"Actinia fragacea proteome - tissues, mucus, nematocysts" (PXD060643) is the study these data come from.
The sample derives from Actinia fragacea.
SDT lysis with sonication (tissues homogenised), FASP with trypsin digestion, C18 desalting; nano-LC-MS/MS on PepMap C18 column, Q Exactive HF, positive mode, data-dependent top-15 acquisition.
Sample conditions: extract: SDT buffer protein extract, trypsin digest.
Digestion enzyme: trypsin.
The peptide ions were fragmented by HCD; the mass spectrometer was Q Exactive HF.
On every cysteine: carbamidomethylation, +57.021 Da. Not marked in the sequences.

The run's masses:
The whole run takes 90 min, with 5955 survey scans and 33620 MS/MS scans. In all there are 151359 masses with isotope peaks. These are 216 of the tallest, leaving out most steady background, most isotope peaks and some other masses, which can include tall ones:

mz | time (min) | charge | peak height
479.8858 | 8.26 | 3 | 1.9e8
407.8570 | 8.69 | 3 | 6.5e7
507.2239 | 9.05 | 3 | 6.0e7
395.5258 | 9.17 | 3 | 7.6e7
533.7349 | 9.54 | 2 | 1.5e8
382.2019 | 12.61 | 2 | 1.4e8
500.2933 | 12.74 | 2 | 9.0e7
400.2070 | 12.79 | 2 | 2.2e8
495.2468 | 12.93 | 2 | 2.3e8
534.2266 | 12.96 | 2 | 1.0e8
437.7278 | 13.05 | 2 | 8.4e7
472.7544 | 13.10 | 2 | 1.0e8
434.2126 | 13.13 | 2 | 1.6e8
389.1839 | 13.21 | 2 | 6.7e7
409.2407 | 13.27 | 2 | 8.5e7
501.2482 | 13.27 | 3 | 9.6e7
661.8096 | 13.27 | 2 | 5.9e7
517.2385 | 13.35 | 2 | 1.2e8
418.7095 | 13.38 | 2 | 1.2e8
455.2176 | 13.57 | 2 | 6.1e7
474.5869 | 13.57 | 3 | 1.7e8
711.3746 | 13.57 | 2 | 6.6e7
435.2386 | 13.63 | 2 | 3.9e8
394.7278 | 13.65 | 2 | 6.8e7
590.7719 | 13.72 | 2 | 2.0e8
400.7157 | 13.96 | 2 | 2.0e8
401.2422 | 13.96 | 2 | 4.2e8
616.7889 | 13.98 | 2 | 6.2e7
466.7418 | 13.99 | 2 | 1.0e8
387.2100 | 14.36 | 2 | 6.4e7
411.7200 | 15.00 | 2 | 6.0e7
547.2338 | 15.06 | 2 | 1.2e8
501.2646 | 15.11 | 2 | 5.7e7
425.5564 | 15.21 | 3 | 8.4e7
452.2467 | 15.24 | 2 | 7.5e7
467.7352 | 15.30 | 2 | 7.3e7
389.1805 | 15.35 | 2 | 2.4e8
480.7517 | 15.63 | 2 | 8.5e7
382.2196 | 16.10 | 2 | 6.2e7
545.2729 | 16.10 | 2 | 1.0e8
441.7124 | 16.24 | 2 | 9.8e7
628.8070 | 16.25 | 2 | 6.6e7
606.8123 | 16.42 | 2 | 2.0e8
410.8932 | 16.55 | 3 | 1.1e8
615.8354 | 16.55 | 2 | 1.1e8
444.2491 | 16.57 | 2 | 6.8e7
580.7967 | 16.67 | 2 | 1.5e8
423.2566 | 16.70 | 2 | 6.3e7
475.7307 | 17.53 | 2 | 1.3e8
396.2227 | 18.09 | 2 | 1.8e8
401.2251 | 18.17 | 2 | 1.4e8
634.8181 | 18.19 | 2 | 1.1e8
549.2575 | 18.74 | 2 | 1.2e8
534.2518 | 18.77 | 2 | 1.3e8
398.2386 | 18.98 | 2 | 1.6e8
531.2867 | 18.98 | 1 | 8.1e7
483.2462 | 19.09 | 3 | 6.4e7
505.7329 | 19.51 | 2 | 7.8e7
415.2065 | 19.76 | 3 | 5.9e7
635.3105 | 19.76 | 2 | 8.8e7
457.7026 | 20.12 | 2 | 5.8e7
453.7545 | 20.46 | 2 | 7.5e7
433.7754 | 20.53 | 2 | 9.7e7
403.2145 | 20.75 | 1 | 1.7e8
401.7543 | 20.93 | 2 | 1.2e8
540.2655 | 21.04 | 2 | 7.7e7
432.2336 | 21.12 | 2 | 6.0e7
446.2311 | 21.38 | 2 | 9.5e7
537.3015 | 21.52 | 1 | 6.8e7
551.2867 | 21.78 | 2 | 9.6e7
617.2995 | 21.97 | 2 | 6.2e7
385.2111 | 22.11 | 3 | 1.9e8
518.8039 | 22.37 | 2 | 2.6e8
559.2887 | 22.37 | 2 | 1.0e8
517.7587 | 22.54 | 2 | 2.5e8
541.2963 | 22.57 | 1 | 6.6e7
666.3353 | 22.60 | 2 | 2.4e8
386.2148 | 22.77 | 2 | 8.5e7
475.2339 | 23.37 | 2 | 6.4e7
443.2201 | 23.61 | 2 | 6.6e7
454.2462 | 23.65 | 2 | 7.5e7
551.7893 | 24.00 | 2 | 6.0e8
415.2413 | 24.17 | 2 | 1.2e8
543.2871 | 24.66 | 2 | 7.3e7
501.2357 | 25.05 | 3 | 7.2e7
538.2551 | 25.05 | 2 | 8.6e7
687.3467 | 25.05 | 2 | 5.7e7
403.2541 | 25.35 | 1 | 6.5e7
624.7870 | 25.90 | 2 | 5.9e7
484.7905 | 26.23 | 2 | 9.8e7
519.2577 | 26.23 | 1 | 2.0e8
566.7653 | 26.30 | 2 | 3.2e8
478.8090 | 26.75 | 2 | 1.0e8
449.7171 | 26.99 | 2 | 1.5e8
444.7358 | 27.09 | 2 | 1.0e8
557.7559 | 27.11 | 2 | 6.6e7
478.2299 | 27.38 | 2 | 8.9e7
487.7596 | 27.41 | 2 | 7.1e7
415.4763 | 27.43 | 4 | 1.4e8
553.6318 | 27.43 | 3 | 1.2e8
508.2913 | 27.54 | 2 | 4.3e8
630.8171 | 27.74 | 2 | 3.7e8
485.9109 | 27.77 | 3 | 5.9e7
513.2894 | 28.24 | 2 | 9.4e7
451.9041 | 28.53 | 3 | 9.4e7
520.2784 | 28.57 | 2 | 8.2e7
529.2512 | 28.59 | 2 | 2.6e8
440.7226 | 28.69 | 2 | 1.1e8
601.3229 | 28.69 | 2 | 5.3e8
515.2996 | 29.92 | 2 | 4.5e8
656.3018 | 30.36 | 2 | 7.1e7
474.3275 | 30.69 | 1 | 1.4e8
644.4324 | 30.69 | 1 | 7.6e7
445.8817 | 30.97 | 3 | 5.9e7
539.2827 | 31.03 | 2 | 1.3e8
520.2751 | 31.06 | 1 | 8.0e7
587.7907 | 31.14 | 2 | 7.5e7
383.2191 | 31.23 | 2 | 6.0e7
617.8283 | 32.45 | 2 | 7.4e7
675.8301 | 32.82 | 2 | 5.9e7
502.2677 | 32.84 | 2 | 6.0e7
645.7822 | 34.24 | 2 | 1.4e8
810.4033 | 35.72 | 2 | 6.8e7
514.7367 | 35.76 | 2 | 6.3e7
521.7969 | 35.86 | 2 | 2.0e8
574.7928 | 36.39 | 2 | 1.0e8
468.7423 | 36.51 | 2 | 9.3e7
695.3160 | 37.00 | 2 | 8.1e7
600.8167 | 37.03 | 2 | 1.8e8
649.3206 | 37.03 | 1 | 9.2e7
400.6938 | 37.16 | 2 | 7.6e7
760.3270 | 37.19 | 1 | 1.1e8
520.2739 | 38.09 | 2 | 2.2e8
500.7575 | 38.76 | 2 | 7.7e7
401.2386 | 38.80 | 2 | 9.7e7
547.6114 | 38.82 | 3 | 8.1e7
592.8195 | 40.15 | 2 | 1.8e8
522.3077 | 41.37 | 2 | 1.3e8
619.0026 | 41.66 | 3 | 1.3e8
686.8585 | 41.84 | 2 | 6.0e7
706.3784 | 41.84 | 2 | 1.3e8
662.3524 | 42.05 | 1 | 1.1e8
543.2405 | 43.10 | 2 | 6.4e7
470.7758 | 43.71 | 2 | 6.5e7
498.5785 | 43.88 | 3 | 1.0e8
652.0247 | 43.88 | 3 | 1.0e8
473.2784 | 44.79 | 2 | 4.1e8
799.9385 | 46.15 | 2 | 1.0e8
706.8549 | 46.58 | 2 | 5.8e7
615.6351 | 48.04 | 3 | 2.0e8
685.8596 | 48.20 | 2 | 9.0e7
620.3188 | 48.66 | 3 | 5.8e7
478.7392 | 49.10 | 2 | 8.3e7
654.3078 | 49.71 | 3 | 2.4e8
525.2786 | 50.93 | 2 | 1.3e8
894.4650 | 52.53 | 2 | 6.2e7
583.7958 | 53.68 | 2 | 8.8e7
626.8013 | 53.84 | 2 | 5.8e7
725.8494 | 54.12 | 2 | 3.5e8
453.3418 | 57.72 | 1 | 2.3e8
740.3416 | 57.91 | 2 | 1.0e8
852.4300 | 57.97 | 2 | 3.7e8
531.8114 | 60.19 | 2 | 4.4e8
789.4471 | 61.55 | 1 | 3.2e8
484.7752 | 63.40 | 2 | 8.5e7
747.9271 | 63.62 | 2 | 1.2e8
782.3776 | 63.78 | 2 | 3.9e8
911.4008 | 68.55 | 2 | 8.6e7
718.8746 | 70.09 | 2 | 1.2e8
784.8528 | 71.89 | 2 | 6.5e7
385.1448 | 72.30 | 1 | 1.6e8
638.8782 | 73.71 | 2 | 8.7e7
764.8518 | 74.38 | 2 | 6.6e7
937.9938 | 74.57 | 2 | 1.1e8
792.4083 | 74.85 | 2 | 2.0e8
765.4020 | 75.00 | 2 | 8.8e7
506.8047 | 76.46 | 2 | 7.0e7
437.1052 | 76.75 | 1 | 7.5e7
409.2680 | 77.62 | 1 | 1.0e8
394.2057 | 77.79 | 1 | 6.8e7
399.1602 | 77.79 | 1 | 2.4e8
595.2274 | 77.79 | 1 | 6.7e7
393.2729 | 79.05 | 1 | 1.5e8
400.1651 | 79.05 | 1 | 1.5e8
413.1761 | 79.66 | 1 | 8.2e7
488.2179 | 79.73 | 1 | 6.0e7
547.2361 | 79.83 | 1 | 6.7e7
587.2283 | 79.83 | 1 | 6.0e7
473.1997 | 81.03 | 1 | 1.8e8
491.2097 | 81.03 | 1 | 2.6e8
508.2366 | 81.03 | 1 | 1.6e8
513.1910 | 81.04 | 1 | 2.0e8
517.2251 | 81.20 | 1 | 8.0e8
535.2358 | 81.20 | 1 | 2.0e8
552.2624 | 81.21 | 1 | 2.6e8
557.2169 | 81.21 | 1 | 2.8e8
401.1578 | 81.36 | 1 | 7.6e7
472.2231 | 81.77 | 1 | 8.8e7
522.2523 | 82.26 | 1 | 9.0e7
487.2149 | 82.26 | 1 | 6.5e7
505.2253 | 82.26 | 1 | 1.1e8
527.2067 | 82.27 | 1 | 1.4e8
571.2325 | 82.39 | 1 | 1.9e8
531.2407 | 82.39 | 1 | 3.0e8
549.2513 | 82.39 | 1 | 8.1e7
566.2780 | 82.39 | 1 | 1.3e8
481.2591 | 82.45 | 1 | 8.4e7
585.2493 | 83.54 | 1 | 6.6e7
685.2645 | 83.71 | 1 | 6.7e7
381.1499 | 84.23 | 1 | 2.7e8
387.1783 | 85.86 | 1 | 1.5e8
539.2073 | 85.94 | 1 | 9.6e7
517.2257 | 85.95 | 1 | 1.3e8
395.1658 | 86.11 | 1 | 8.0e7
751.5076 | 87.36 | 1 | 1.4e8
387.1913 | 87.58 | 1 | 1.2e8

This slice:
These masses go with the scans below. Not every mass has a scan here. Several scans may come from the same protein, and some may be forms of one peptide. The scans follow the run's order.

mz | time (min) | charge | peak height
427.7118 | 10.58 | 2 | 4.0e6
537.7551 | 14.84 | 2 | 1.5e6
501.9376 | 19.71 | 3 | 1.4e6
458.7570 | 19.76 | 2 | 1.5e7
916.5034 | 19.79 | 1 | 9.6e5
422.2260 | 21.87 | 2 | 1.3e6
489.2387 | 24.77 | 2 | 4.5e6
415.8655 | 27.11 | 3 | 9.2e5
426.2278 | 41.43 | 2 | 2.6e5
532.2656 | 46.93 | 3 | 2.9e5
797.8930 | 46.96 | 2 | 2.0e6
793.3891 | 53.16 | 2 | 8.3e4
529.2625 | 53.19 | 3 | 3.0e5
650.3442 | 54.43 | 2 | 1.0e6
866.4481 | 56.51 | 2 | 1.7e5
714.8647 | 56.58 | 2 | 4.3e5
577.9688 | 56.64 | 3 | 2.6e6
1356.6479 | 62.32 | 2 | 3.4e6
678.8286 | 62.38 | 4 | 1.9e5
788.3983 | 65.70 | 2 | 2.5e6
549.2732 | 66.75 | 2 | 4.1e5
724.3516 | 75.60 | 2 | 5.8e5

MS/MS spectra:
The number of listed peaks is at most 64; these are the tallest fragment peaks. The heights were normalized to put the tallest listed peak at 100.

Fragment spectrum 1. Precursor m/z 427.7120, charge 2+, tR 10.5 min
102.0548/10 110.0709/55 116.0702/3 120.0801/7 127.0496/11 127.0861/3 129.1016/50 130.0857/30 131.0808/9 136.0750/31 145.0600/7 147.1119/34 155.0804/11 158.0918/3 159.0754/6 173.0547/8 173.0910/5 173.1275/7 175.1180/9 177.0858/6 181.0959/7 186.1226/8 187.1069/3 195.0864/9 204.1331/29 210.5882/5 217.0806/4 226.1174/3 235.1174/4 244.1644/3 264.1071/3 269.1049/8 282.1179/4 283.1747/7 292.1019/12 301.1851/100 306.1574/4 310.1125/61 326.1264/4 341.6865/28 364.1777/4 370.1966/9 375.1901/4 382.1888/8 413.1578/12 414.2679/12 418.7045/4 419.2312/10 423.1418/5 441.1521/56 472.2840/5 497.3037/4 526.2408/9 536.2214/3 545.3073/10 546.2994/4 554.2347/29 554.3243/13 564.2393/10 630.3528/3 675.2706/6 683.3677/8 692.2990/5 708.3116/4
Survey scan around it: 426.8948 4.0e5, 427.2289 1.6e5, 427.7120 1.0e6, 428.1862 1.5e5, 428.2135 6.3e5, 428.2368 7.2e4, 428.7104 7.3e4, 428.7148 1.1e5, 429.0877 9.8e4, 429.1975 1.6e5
Interpretation: DGHMIPGK 0.99
From: Natterin-4-like (LOC116306141, A0A6P8IY19, Actinia tenebrosa)
Fragment matches: 301.1851 -> y3, 310.1125 -> b3, 441.1521 -> b4, 110.0709 -> H immonium, 129.1016 -> y1-H2O, 147.1119 -> y1, 130.0857 -> y1-NH3, 554.2347 -> b5, 204.1331 -> y2, 341.6865 -> y6²⁺, 413.1578 -> a4, 292.1019 -> b3-H2O, 414.2679 -> y4, 155.0804 -> int PG, 545.3073 -> y5, 370.1966 -> y7²⁺, 195.0864 -> int GH, 526.2408 -> a5, 382.1888 -> int HMI, 269.1049 -> int HM, 186.1226 -> y2-H2O, 173.0547 -> b2, 283.1747 -> y3-H2O, 145.0600 -> a2, 423.1418 -> b4-H2O, 326.1264 -> int GHM, 282.1179 -> a3, 418.7045 -> precursor-H2O²⁺, 708.3116 -> b7, 127.0861 -> int PG-CO, 187.1069 -> y2-NH3, 536.2214 -> b5-H2O

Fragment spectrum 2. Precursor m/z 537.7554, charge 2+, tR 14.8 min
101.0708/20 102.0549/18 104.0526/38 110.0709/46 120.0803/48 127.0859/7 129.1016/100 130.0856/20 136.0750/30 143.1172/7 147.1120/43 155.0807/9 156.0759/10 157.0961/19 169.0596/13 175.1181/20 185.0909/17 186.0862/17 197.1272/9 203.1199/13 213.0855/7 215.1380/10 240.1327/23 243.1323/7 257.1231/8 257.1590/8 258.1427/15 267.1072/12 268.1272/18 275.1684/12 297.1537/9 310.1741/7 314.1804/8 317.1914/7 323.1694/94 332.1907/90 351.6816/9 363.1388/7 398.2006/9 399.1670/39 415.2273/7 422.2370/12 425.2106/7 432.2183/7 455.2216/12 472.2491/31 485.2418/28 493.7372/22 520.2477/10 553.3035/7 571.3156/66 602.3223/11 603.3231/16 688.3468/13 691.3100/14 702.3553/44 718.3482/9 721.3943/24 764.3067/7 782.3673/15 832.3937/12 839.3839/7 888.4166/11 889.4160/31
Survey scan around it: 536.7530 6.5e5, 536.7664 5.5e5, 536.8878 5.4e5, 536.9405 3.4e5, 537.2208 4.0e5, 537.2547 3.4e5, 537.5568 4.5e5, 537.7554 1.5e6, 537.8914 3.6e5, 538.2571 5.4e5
Interpretation: no reliable match

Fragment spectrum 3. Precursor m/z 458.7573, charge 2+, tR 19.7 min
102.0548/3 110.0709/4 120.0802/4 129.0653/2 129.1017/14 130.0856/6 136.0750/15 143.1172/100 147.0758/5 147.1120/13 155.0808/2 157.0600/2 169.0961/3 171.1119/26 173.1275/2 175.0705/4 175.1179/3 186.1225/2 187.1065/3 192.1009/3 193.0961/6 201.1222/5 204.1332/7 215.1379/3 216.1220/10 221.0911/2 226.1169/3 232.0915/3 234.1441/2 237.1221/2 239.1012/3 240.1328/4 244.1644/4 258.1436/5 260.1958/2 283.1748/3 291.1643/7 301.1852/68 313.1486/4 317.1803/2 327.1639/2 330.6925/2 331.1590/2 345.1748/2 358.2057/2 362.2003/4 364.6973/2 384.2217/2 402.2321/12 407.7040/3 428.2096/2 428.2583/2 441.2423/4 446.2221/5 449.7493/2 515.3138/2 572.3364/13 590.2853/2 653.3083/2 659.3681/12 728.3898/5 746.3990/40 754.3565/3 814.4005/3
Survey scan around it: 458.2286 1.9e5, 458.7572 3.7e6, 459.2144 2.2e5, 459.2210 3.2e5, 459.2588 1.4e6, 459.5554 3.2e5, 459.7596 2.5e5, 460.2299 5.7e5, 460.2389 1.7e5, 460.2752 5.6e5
Interpretation: GISSGLTPGK 0.99
From: Natterin-4-like (LOC116306141, A0A6P8IY19, Actinia tenebrosa)
Fragment matches: 143.1172 -> a2, 301.1852 -> y3, 746.3990 -> y8, 171.1119 -> b2, 129.1017 -> y1-H2O, 572.3364 -> y6, 147.1120 -> y1, 659.3681 -> y7, 402.2321 -> y4, 204.1332 -> y2, 130.0856 -> y1-NH3, 728.3898 -> y8-H2O, 147.0758 -> int SS-CO, 258.1436 -> b3, 201.1222 -> int IS, 175.0705 -> int SS, 240.1328 -> b3-H2O, 283.1748 -> y3-H2O, 215.1379 -> int LT, 232.0915 -> int SSG, 187.1065 -> y2-NH3, 364.6973 -> y8-H2O²⁺, 515.3138 -> y5, 317.1803 -> a4, 327.1639 -> b4-H2O, 173.1275 -> int IS-CO, 155.0808 -> int PG, 157.0600 -> int SS-H2O, 449.7493 -> precursor-H2O²⁺, 345.1748 -> b4, 384.2217 -> y4-H2O, 186.1225 -> y2-H2O

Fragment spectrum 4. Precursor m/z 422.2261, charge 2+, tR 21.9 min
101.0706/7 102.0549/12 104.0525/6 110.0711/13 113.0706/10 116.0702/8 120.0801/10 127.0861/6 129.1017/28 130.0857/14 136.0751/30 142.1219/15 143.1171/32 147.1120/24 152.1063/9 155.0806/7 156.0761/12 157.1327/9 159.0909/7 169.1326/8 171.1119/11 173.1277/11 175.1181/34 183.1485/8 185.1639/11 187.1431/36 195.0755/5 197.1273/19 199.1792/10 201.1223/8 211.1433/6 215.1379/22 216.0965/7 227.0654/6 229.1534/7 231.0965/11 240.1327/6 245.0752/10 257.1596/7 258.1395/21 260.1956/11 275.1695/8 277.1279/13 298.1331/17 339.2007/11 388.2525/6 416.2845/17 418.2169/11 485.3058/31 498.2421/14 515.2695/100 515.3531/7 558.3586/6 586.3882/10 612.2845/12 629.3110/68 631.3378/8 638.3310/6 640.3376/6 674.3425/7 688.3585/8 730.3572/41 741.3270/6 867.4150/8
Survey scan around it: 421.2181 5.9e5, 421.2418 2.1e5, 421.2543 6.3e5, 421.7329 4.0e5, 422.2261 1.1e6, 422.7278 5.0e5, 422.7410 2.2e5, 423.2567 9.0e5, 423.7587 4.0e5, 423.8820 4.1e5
Interpretation: LTNPGWR 0.99
From: Natterin-4-like (LOC116306141, A0A6P8IY19, Actinia tenebrosa)
Fragment matches: 515.2695 -> y4, 629.3110 -> y5, 730.3572 -> y6, 187.1431 -> a2, 175.1181 -> y1, 215.1379 -> b2, 258.1395 -> y4²⁺, 197.1273 -> b2-H2O, 498.2421 -> y4-NH3, 612.2845 -> y5-NH3, 418.2169 -> y3, 159.0909 -> W immonium, 216.0965 -> int TN, 155.0806 -> int PG, 127.0861 -> int PG-CO

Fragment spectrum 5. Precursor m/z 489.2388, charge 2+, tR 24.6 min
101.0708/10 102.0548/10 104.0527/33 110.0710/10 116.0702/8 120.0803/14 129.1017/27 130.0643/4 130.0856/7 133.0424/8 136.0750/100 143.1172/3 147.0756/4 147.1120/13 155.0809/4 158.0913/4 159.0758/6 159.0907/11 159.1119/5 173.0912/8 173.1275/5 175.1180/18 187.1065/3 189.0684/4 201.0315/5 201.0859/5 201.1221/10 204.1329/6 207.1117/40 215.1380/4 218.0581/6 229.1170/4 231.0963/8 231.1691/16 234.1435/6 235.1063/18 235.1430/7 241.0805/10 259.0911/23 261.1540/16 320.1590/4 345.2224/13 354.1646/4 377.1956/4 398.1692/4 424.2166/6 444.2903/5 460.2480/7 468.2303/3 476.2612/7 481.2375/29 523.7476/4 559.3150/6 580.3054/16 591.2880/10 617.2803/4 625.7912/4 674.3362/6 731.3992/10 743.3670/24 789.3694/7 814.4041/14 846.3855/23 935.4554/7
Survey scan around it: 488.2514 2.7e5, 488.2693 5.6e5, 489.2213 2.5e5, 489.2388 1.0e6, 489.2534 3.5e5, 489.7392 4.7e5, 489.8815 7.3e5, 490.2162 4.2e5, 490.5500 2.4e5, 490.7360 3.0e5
Interpretation: YAYVGYGGK 0.99
From: Natterin-4-like (LOC116306141, A0A6P8IY19, Actinia tenebrosa)
Fragment matches: 136.0750 -> Y immonium, 207.1117 -> a2, 481.2375 -> y5, 129.1017 -> y1-H2O, 743.3670 -> y7, 235.1063 -> b2, 580.3054 -> y6, 261.1540 -> y3, 814.4041 -> y8, 147.1120 -> y1, 130.0856 -> y1-NH3, 424.2166 -> y4, 204.1329 -> y2, 398.1692 -> b3, 320.1590 -> int YVG, 187.1065 -> y2-NH3

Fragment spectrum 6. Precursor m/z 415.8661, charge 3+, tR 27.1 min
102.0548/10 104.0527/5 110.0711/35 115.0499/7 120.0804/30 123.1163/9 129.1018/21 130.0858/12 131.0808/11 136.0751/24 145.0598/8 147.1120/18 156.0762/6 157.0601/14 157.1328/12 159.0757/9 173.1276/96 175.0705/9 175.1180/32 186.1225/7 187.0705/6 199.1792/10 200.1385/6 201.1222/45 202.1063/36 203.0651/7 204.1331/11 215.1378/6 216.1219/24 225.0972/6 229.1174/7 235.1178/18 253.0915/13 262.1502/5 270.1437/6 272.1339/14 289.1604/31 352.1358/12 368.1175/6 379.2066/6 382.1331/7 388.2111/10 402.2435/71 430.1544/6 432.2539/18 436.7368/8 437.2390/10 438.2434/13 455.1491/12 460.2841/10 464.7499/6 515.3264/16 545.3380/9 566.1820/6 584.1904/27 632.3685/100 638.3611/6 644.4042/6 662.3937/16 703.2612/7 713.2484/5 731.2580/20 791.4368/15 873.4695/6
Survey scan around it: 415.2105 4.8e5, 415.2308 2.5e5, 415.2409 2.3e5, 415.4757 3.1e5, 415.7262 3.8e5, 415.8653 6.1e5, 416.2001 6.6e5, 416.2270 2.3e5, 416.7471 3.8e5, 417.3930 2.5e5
Interpretation: SDDHEFIINR 0.99
From: Elongin-C (LOC116298834, A0A6P8IC78, Actinia tenebrosa)
Fragment matches: 402.2435 -> y3, 110.0711 -> H immonium, 175.1180 -> y1, 289.1604 -> y2, 120.0804 -> F immonium, 584.1904 -> b5, 731.2580 -> b6, 662.3937 -> y5, 515.3264 -> y4, 791.4368 -> y6, 272.1339 -> y2-NH3, 455.1491 -> b4, 102.0548 -> E immonium, 175.0705 -> a2, 382.1331 -> int DHE, 203.0651 -> b2, 703.2612 -> a6, 368.1175 -> int DDH, 566.1820 -> b5-H2O, 464.7499 -> y7²⁺, 713.2484 -> b6-H2O

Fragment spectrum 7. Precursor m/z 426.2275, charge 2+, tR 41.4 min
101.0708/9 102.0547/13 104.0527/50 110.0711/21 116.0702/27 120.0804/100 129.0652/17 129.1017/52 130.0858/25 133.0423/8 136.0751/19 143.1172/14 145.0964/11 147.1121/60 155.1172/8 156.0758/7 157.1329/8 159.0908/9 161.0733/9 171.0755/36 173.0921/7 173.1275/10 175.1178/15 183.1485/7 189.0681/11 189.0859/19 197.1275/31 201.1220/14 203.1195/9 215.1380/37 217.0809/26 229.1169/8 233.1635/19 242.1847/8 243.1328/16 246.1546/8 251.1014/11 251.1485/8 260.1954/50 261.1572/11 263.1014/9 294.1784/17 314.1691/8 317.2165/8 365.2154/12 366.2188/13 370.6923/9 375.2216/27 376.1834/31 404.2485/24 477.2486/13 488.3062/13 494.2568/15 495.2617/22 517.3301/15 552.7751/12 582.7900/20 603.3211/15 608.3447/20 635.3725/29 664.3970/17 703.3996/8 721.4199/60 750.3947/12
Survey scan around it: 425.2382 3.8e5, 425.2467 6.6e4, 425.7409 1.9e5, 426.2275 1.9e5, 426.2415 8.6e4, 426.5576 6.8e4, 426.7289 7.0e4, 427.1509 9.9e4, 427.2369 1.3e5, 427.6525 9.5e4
Interpretation: TDFIN[Deamidated]LK 0.98
From: receptor protein-tyrosine kinase (LOC116296531, A0A6P8HVI3, Actinia tenebrosa)
Fragment matches: 120.0804 -> F immonium, 147.1121 -> y1, 129.1017 -> y1-H2O, 260.1954 -> y2, 376.1834 -> int DFI, 635.3725 -> y5, 375.2216 -> y3, 217.0809 -> b2, 130.0858 -> y1-NH3, 189.0859 -> a2, 488.3062 -> y4, 750.3947 -> y6, 242.1847 -> y2-H2O

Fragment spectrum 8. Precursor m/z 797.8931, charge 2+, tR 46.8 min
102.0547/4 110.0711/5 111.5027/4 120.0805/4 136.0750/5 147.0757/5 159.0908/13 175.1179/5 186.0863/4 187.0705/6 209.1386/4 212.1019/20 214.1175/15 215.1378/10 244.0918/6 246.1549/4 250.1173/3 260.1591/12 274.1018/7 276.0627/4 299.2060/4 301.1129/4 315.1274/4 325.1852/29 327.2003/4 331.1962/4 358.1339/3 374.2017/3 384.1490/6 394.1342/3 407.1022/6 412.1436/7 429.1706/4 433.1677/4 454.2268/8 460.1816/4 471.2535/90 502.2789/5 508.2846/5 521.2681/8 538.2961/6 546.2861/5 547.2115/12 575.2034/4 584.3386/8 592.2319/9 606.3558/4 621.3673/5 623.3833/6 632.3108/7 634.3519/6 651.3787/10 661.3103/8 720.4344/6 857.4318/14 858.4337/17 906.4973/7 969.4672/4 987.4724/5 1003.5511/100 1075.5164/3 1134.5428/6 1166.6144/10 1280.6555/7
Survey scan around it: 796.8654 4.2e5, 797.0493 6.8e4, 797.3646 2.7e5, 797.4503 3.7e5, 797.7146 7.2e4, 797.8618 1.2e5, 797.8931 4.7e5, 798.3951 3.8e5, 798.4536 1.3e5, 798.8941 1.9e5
Interpretation: AGGENYPGEVLYVAR 0.99
From: Natterin-4-like (LOC116306141, A0A6P8IY19, Actinia tenebrosa)
Fragment matches: 1003.5511 -> y9, 1166.6144 -> y10, 592.2319 -> b6, 906.4973 -> y8, 412.1436 -> b5-NH3, 1280.6555 -> y11, 244.0918 -> int GGE, 720.4344 -> y6, 508.2846 -> y4, 136.0750 -> Y immonium, 502.2789 -> y9²⁺, 175.1179 -> y1, 621.3673 -> y5, 429.1706 -> b5, 315.1274 -> b4, 301.1129 -> int GEN, 246.1549 -> y2, 102.0547 -> E immonium, 186.0863 -> b3, 575.2034 -> b6-NH3, 358.1339 -> int GGEN

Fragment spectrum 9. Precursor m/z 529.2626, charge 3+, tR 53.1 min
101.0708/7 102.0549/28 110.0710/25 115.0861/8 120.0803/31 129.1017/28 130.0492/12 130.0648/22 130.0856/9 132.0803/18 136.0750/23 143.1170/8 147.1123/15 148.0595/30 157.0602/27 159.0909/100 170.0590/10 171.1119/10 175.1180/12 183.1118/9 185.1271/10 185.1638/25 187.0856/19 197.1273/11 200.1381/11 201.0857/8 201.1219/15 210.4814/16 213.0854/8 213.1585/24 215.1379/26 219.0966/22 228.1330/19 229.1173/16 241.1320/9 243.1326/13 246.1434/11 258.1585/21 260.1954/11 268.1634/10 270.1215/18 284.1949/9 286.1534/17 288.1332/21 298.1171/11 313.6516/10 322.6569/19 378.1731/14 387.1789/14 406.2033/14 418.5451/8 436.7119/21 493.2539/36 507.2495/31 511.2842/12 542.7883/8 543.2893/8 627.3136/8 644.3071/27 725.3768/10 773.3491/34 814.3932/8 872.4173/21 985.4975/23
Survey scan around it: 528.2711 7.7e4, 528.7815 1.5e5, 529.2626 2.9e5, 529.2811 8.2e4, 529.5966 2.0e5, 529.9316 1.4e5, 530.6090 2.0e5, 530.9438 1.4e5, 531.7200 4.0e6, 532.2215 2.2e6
Interpretation: EWWVLVEHTSSGR 0.99
From: Natterin-4-like (LOC116306141, A0A6P8IY19, Actinia tenebrosa)
Fragment matches: 159.0909 -> W immonium, 493.2539 -> y9²⁺, 773.3491 -> y7, 507.2495 -> y5, 102.0549 -> a1, 644.3071 -> y6, 110.0710 -> H immonium, 185.1638 -> int VL-CO, 213.1585 -> int VL, 985.4975 -> y9, 436.7119 -> y8²⁺, 288.1332 -> a2, 258.1585 -> int WV-CO, 872.4173 -> y8, 322.6569 -> y6²⁺, 286.1534 -> int WV, 229.1173 -> int VE, 201.1219 -> int VE-CO, 387.1789 -> y7²⁺, 378.1731 -> y7-H2O²⁺, 406.2033 -> y4, 175.1180 -> y1, 298.1171 -> b2-H2O, 313.6516 -> y6-H2O²⁺, 627.3136 -> y11-NH3²⁺, 543.2893 -> y10²⁺ 13C, 542.7883 -> y10²⁺

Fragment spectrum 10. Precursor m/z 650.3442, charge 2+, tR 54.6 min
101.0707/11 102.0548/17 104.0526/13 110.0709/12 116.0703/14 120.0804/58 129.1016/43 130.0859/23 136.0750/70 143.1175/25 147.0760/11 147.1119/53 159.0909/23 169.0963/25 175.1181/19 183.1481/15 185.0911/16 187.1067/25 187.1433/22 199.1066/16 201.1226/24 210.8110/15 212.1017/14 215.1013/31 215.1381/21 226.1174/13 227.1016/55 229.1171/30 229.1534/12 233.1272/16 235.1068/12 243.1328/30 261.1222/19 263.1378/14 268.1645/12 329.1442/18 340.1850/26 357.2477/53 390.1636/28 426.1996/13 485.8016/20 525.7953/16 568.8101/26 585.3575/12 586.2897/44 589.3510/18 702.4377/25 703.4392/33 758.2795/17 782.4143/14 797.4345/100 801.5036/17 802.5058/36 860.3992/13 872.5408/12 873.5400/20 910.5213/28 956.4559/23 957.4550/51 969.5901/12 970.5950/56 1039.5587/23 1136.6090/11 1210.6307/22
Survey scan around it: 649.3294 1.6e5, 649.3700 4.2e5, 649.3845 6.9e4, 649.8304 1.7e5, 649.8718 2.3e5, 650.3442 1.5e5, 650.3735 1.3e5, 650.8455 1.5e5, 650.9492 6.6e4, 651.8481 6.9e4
Interpretation: YPELPDVEPLK 0.99
From: Natterin-4-like (LOC116306141, A0A6P8IY19, Actinia tenebrosa)
Fragment matches: 797.4345 -> y7, 136.0750 -> Y immonium, 147.1119 -> y1, 357.2477 -> y3, 129.1016 -> y1-H2O, 390.1636 -> b3, 910.5213 -> y8, 340.1850 -> int PEL, 568.8101 -> y10²⁺, 130.0859 -> y1-NH3, 1039.5587 -> y9, 261.1222 -> b2, 102.0548 -> E immonium, 233.1272 -> a2, 585.3575 -> y5, 1136.6090 -> y10

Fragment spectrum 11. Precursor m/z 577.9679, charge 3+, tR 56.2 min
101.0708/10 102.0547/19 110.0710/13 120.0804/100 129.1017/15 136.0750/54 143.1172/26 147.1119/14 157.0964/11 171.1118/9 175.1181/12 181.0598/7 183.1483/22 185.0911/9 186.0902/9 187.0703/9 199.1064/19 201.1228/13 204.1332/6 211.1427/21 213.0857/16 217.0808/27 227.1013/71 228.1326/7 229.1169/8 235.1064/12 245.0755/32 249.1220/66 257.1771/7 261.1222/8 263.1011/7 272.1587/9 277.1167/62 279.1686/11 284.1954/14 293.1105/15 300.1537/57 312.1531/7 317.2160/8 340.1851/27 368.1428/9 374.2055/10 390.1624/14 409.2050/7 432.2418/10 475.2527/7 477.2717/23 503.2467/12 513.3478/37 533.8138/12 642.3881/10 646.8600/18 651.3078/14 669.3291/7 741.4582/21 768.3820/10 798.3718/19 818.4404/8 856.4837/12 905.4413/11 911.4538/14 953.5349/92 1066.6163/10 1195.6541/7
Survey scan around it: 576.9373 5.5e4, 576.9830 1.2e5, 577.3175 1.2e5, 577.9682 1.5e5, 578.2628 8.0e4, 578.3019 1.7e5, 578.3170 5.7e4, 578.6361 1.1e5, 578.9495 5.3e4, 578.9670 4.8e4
Interpretation: FEYPELPDVEPLKR 0.99
From: Natterin-4-like (LOC116306141, A0A6P8IY19, Actinia tenebrosa)
Fragment matches: 120.0804 -> F immonium, 953.5349 -> y8, 227.1013 -> int PE, 249.1220 -> a2, 277.1167 -> b2, 136.0750 -> Y immonium, 513.3478 -> y4, 340.1851 -> int PEL, 477.2717 -> y8²⁺, 183.1483 -> int LP-CO, 211.1427 -> int LP, 741.4582 -> y6, 199.1064 -> int PE-CO, 102.0547 -> E immonium, 646.8600 -> y11²⁺, 213.0857 -> int PD, 293.1105 -> int EY, 390.1624 -> int EYP, 201.1228 -> int VE-CO, 175.1181 -> y1, 533.8138 -> y9²⁺, 503.2467 -> int YPEL, 856.4837 -> y7, 1066.6163 -> y9, 642.3881 -> y5, 185.0911 -> int PD-CO, 261.1222 -> int YP, 229.1169 -> int VE, 1195.6541 -> y10, 257.1771 -> y4²⁺, 312.1531 -> int PDV

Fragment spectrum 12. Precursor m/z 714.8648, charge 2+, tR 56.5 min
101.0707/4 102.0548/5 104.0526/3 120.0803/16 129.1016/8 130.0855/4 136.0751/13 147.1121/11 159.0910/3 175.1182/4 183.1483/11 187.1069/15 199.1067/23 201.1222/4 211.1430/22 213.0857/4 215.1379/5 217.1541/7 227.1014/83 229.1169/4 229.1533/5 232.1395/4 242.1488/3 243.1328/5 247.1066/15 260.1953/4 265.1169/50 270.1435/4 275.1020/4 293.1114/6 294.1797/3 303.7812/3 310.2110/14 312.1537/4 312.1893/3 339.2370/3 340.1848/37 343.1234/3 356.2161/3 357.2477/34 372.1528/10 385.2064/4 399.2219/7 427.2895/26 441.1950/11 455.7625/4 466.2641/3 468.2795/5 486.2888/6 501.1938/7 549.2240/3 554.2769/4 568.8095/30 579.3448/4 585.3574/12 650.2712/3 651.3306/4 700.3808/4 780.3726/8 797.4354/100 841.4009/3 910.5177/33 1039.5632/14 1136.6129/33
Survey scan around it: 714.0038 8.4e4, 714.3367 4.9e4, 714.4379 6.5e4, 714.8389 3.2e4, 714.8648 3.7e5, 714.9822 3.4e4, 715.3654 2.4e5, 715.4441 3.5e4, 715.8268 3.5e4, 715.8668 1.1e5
Compared with scan 10, the neutral mass is about 129.04 Da heavier. The peaks in common include scan 10's y1, y3, y5, y7, y8, y9, y10 and y10²⁺.
Interpretation: EYPELPDVEPLK 0.99
From: Natterin-4-like (LOC116306141, A0A6P8IY19, Actinia tenebrosa)
Fragment matches: 797.4354 -> y7, 227.1014 -> int PE, 265.1169 -> a2, 340.1848 -> int PEL, 357.2477 -> y3, 1136.6129 -> y10, 910.5177 -> y8, 568.8095 -> y10²⁺, 199.1067 -> int PE-CO, 211.1430 -> int LP, 1039.5632 -> y9, 136.0751 -> Y immonium, 585.3574 -> y5, 147.1121 -> y1, 183.1483 -> int LP-CO, 441.1950 -> int PDVE, 372.1528 -> b3-H2O, 129.1016 -> y1-H2O, 501.1938 -> b4-H2O, 399.2219 -> y7²⁺, 486.2888 -> y4, 293.1114 -> b2, 243.1328 -> int EL, 215.1379 -> int EL-CO, 468.2795 -> y4-H2O, 102.0548 -> a1, 312.1537 -> int PDV, 229.1169 -> int VE, 651.3306 -> int PELPDV, 213.0857 -> int PD, 700.3808 -> y6, 260.1953 -> y2, 201.1222 -> int VE-CO, 455.7625 -> y8²⁺, 130.0855 -> y1-NH3, 275.1020 -> b2-H2O, 339.2370 -> y3-H2O

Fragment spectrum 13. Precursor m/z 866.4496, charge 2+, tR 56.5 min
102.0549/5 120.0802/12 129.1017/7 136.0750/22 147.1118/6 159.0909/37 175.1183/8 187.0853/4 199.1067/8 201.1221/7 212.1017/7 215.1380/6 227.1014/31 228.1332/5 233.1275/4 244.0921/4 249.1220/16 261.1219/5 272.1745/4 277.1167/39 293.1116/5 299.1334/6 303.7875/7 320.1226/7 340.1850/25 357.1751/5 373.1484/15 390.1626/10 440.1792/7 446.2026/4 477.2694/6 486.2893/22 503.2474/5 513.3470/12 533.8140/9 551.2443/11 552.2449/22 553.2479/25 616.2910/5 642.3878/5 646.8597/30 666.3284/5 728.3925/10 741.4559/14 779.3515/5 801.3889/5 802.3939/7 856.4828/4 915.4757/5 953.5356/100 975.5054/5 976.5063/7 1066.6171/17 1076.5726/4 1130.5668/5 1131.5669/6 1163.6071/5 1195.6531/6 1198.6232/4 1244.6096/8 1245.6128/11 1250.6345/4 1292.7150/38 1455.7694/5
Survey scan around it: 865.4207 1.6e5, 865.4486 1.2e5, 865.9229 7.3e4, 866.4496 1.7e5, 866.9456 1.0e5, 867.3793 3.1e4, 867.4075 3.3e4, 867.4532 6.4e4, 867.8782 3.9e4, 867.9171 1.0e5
The same neutral mass as scan 11, at another charge and at about the same time. The peaks in common include scan 11's y6, y7, y8, y8²⁺, y9, y9²⁺, y10 and y11²⁺.
Interpretation: FEYPELPDVEPLKR 0.99
From: Natterin-4-like (LOC116306141, A0A6P8IY19, Actinia tenebrosa)
Fragment matches: 953.5356 -> y8, 277.1167 -> b2, 1292.7150 -> y11, 227.1014 -> int PE, 646.8597 -> y11²⁺, 340.1850 -> int PEL, 136.0750 -> Y immonium, 1066.6171 -> y9, 249.1220 -> a2, 741.4559 -> y6, 513.3470 -> y4, 120.0802 -> F immonium, 390.1626 -> int EYP, 728.3925 -> y12²⁺, 533.8140 -> y9²⁺, 175.1183 -> y1, 199.1067 -> int PE-CO, 440.1792 -> b3, 477.2694 -> y8²⁺, 1195.6531 -> y10, 102.0549 -> E immonium, 1455.7694 -> y12, 293.1116 -> int EY, 261.1219 -> int YP, 642.3878 -> y5, 779.3515 -> b6, 503.2474 -> int YPEL, 856.4828 -> y7, 233.1275 -> int YP-CO

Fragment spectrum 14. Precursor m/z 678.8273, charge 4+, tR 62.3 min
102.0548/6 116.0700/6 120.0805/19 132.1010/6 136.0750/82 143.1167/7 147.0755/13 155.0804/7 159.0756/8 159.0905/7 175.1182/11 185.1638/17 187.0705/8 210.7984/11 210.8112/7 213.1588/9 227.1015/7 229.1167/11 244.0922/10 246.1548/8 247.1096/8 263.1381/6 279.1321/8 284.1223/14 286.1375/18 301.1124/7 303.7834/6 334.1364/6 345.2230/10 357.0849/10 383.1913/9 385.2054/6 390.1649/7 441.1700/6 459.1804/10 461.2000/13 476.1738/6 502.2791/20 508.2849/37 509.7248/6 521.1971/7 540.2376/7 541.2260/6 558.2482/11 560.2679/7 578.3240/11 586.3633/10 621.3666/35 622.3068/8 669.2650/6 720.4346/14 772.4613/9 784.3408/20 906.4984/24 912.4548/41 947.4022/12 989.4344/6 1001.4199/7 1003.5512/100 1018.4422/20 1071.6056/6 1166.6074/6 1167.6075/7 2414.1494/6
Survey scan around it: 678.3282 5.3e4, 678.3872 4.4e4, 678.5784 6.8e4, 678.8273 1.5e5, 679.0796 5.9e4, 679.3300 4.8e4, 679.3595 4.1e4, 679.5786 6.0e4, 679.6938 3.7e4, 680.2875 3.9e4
Interpretation: ASN[Deamidated]GQVPEYAVAGGENYPGEVLYVAR as its M+1 isotope 0.85 / anything else 0.15
From: Natterin-4-like (LOC116306141, A0A6P8IY19, Actinia tenebrosa)
Fragment matches: 1003.5512 -> y9, 136.0750 -> Y immonium, 508.2849 -> y4, 621.3666 -> y5, 906.4984 -> y8, 502.2791 -> y9²⁺, 1018.4422 -> b10, 784.3408 -> b8, 286.1375 -> int GEV, 185.1638 -> int VL-CO, 720.4346 -> y6, 284.1223 -> int PGE, 461.2000 -> int PEYA, 947.4022 -> b9, 558.2482 -> b6, 175.1182 -> y1, 229.1167 -> int EV, 244.0922 -> int EN, 459.1804 -> b5, 345.2230 -> y3, 383.1913 -> int PGEV, 213.1588 -> int VL, 159.0756 -> b2, 187.0705 -> int GE, 246.1548 -> y2, 1167.6075 -> y10 13C, 155.0804 -> int PG, 560.2679 -> int PEYAV, 540.2376 -> b6-H2O, 1001.4199 -> b10-NH3, 390.1649 -> int PEY, 227.1015 -> int PE, 301.1124 -> int N[Deamidated]GQ, 1166.6074 -> y10, 102.0548 -> E immonium, 541.2260 -> b6-NH3, 263.1381 -> int YV, 441.1700 -> b5-H2O

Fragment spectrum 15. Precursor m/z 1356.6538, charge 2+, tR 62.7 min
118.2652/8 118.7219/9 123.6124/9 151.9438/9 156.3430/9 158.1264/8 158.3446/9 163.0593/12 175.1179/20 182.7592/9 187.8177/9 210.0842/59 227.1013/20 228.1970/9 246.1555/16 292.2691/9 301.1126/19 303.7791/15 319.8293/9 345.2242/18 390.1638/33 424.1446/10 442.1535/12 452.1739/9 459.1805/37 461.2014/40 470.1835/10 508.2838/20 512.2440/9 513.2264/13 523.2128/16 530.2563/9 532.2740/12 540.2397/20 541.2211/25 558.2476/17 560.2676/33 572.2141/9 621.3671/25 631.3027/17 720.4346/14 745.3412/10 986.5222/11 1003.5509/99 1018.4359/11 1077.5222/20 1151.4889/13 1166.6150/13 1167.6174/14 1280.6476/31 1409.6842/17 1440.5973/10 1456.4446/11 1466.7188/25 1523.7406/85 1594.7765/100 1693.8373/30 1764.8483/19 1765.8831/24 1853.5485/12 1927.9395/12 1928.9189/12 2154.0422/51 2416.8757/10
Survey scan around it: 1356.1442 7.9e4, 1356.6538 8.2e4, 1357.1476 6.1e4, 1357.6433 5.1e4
Interpretation: ASN[Deamidated]GQVPEYAVAGGENYPGEVLYVAR as its M+1 isotope 0.90
From: Natterin-4-like (LOC116306141, A0A6P8IY19, Actinia tenebrosa)
Fragment matches: 1594.7765 -> y15, 1003.5509 -> y9, 1523.7406 -> y14, 2154.0422 -> y20, 461.2014 -> int PEYA, 459.1805 -> b5, 390.1638 -> int PEY, 560.2676 -> int PEYAV, 1280.6476 -> y11, 1693.8373 -> y16, 621.3671 -> y5, 1466.7188 -> y13, 541.2211 -> b6-NH3, 508.2838 -> y4, 175.1179 -> y1, 540.2397 -> b6-H2O, 1077.5222 -> y20²⁺, 227.1013 -> int PE, 301.1126 -> int N[Deamidated]GQ, 345.2242 -> y3, 558.2476 -> b6, 1409.6842 -> y12, 631.3027 -> int PEYAVA, 246.1555 -> y2, 720.4346 -> y6, 1167.6174 -> y10 13C, 1166.6150 -> y10, 442.1535 -> b5-NH3, 1927.9395 -> y18, 1018.4359 -> b10, 986.5222 -> y9-NH3, 530.2563 -> a6

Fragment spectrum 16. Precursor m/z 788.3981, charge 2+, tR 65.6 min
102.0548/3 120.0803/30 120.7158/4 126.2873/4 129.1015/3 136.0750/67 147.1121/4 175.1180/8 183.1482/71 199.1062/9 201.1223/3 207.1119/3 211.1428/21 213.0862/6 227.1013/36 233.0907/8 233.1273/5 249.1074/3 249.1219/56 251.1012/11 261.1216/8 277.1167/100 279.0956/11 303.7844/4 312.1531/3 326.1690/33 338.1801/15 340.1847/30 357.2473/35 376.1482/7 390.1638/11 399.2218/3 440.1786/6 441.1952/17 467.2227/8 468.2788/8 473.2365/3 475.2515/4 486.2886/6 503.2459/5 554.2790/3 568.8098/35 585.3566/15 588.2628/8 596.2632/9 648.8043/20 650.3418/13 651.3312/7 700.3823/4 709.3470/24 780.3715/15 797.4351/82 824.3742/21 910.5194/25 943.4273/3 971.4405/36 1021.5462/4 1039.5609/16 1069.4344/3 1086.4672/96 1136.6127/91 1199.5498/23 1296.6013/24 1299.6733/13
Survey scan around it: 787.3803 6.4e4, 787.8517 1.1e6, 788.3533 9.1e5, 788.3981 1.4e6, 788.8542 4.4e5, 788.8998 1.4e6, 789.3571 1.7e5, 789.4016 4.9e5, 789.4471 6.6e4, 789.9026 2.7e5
Against scan 12, this peptide measures about 147.07 Da heavier. Shared peaks include scan 12's y5, y6, y7, y7²⁺, y8, y9, y10 and y10²⁺. Shifted by that mass: that scan's b2 to 440.1786 (b3 here).
Interpretation: FEYPELPDVEPLK 0.99
From: Natterin-4-like (LOC116306141, A0A6P8IY19, Actinia tenebrosa)
Fragment matches: 277.1167 -> b2, 1136.6127 -> y10, 797.4351 -> y7, 183.1482 -> int LP-CO, 136.0750 -> Y immonium, 249.1219 -> a2, 227.1013 -> int PE, 357.2473 -> y3, 568.8098 -> y10²⁺, 326.1690 -> int LPD, 120.0803 -> F immonium, 340.1847 -> int PEL, 910.5194 -> y8, 211.1428 -> int LP, 441.1952 -> int PDVE, 1039.5609 -> y9, 585.3566 -> y5, 650.3418 -> y11²⁺, 1299.6733 -> y11, 390.1638 -> int EYP, 199.1062 -> int PE-CO, 261.1216 -> int YP, 468.2788 -> y4-H2O, 651.3312 -> int PELPDV, 486.2886 -> y4, 213.0862 -> int PD, 440.1786 -> b3, 503.2459 -> int YPEL, 233.1273 -> int YP-CO, 147.1121 -> y1, 700.3823 -> y6, 1021.5462 -> y9-H2O, 102.0548 -> E immonium, 399.2218 -> y7²⁺, 129.1015 -> y1-H2O, 312.1531 -> int PDV

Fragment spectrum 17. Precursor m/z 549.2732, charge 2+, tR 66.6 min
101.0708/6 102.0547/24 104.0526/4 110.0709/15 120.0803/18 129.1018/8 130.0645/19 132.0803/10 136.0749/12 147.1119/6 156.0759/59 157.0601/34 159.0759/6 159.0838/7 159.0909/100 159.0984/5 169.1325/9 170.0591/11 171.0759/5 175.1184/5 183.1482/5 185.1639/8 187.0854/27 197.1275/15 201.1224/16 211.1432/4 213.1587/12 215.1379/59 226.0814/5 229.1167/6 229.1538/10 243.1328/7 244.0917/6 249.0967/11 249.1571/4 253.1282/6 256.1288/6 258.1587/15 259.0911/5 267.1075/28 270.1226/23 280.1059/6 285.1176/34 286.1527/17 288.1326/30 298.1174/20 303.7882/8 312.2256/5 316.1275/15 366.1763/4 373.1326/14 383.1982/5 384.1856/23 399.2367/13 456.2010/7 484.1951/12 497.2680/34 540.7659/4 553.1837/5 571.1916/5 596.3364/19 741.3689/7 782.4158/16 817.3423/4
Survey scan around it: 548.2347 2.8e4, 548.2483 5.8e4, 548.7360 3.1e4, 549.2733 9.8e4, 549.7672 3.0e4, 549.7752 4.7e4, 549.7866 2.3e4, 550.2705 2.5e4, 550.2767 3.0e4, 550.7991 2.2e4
Relative to scan 9, this peptide measures about 488.23 Da lighter. Shifted by that mass: that scan's y6 to 156.0759 (y1 here), y7 to 285.1176 (y2 here), y8 to 384.1856 (y3 here), y9 to 497.2680 (y4 here).
Interpretation: EWWVLVEH 0.99
From: Natterin-4-like (LOC116306141, A0A6P8IY19, Actinia tenebrosa)
Fragment matches: 159.0909 -> W immonium, 156.0759 -> y1, 285.1176 -> y2, 497.2680 -> y4, 288.1326 -> a2, 267.1075 -> y2-H2O, 102.0547 -> a1, 384.1856 -> y3, 298.1174 -> b2-H2O, 596.3364 -> y5, 286.1527 -> int WV, 782.4158 -> y6, 201.1224 -> int VE-CO, 258.1587 -> int WV-CO, 110.0709 -> H immonium, 316.1275 -> b2, 399.2367 -> int WVL, 484.1951 -> b3-H2O, 213.1587 -> int VL, 185.1639 -> int VL-CO, 229.1167 -> int VE, 312.2256 -> int VLV, 366.1763 -> y3-H2O

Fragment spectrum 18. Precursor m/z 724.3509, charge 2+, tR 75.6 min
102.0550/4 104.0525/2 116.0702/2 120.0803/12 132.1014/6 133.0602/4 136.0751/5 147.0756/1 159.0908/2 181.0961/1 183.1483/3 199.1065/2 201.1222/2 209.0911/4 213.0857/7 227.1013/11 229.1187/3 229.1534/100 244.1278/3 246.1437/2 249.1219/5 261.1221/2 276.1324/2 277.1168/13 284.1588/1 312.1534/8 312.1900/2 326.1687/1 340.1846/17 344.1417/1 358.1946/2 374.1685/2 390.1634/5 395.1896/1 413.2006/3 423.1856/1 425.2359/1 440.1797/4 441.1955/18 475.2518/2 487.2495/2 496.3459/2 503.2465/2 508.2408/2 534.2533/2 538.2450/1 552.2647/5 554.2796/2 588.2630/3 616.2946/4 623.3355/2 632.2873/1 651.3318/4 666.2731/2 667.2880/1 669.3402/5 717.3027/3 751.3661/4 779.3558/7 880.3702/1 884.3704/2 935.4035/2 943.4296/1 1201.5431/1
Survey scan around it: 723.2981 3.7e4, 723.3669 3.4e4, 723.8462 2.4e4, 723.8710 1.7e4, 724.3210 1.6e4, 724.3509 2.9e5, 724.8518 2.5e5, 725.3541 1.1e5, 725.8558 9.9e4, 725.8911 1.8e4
Compared with scan 16, the neutral mass is about 128.09 Da lighter. Shared peaks include that scan's b2 and b3. Moved by the same mass: that scan's y3 to 229.1534 (y2 here), y4 to 358.1946 (y3 here), y7 to 669.3402 (y6 here).
Interpretation: FEYPELPDVEPL 0.99
From: Natterin-4-like (LOC116306141, A0A6P8IY19, Actinia tenebrosa)
Fragment matches: 229.1534 -> y2, 441.1955 -> int PDVE, 340.1846 -> y3-H2O, 277.1168 -> b2, 120.0803 -> F immonium, 227.1013 -> int PE, 312.1534 -> int PDV, 779.3558 -> b6, 213.0857 -> int PD, 132.1014 -> y1, 249.1219 -> a2, 136.0751 -> Y immonium, 669.3402 -> y6, 390.1634 -> int EYP, 552.2647 -> int PELPD, 751.3661 -> a6, 440.1797 -> b3, 651.3318 -> y6-H2O, 102.0550 -> E immonium, 209.0911 -> int PE-H2O, 229.1187 -> int VE, 201.1222 -> int VE-CO, 261.1221 -> int YP, 199.1065 -> int PE-CO, 554.2796 -> y5-H2O, 666.2731 -> b5, 358.1946 -> y3, 503.2465 -> int YPEL, 326.1687 -> int LPD, 344.1417 -> int DVE, 1201.5431 -> b10-H2O, 425.2359 -> int LPDV, 538.2450 -> int PDVEP

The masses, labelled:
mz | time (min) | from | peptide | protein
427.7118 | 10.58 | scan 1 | DGHMIPGK | Natterin-4-like (A0A6P8IY19)
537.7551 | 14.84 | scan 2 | unassigned | -
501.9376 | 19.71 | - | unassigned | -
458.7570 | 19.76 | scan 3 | GISSGLTPGK | Natterin-4-like (A0A6P8IY19)
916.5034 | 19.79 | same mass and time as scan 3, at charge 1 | GISSGLTPGK | Natterin-4-like (A0A6P8IY19)
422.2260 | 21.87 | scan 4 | LTNPGWR | Natterin-4-like (A0A6P8IY19)
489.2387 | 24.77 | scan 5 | YAYVGYGGK | Natterin-4-like (A0A6P8IY19)
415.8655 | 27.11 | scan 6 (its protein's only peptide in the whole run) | SDDHEFIINR | Elongin-C (A0A6P8IC78) (rests on one peptide)
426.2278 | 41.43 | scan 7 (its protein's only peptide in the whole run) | TDFIN[Deamidated]LK | receptor protein-tyrosine kinase (A0A6P8HVI3) (rests on one peptide)
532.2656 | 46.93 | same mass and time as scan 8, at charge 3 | AGGENYPGEVLYVAR | Natterin-4-like (A0A6P8IY19)
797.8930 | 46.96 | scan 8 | AGGENYPGEVLYVAR | Natterin-4-like (A0A6P8IY19)
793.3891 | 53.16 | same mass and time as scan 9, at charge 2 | EWWVLVEHTSSGR | Natterin-4-like (A0A6P8IY19)
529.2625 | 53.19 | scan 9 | EWWVLVEHTSSGR | Natterin-4-like (A0A6P8IY19)
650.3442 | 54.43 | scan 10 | YPELPDVEPLK | Natterin-4-like (A0A6P8IY19)
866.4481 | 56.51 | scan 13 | FEYPELPDVEPLKR | Natterin-4-like (A0A6P8IY19)
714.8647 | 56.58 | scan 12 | EYPELPDVEPLK | Natterin-4-like (A0A6P8IY19)
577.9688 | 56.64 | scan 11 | FEYPELPDVEPLKR | Natterin-4-like (A0A6P8IY19)
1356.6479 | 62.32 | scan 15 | ASN[Deamidated]GQVPEYAVAGGENYPGEVLYVAR as its M+1 isotope | Natterin-4-like (A0A6P8IY19)
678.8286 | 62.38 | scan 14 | ASN[Deamidated]GQVPEYAVAGGENYPGEVLYVAR as its M+1 isotope | Natterin-4-like (A0A6P8IY19)
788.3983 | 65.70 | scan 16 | FEYPELPDVEPLK | Natterin-4-like (A0A6P8IY19)
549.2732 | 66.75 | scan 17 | EWWVLVEH | Natterin-4-like (A0A6P8IY19)
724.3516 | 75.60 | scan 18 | FEYPELPDVEPL | Natterin-4-like (A0A6P8IY19)

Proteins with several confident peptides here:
- Scans 1, 3, 4, 5, 8, 9, 10, 11, 12, 13, 14, 15, 16, 17 and 18: 13 peptides of Natterin-4-like (LOC116306141, A0A6P8IY19, Actinia tenebrosa). These scans cover residues 32-57, 59-68, 93-99, 136-143, 150-158, 164-176 and 184-197 of its 204 residues.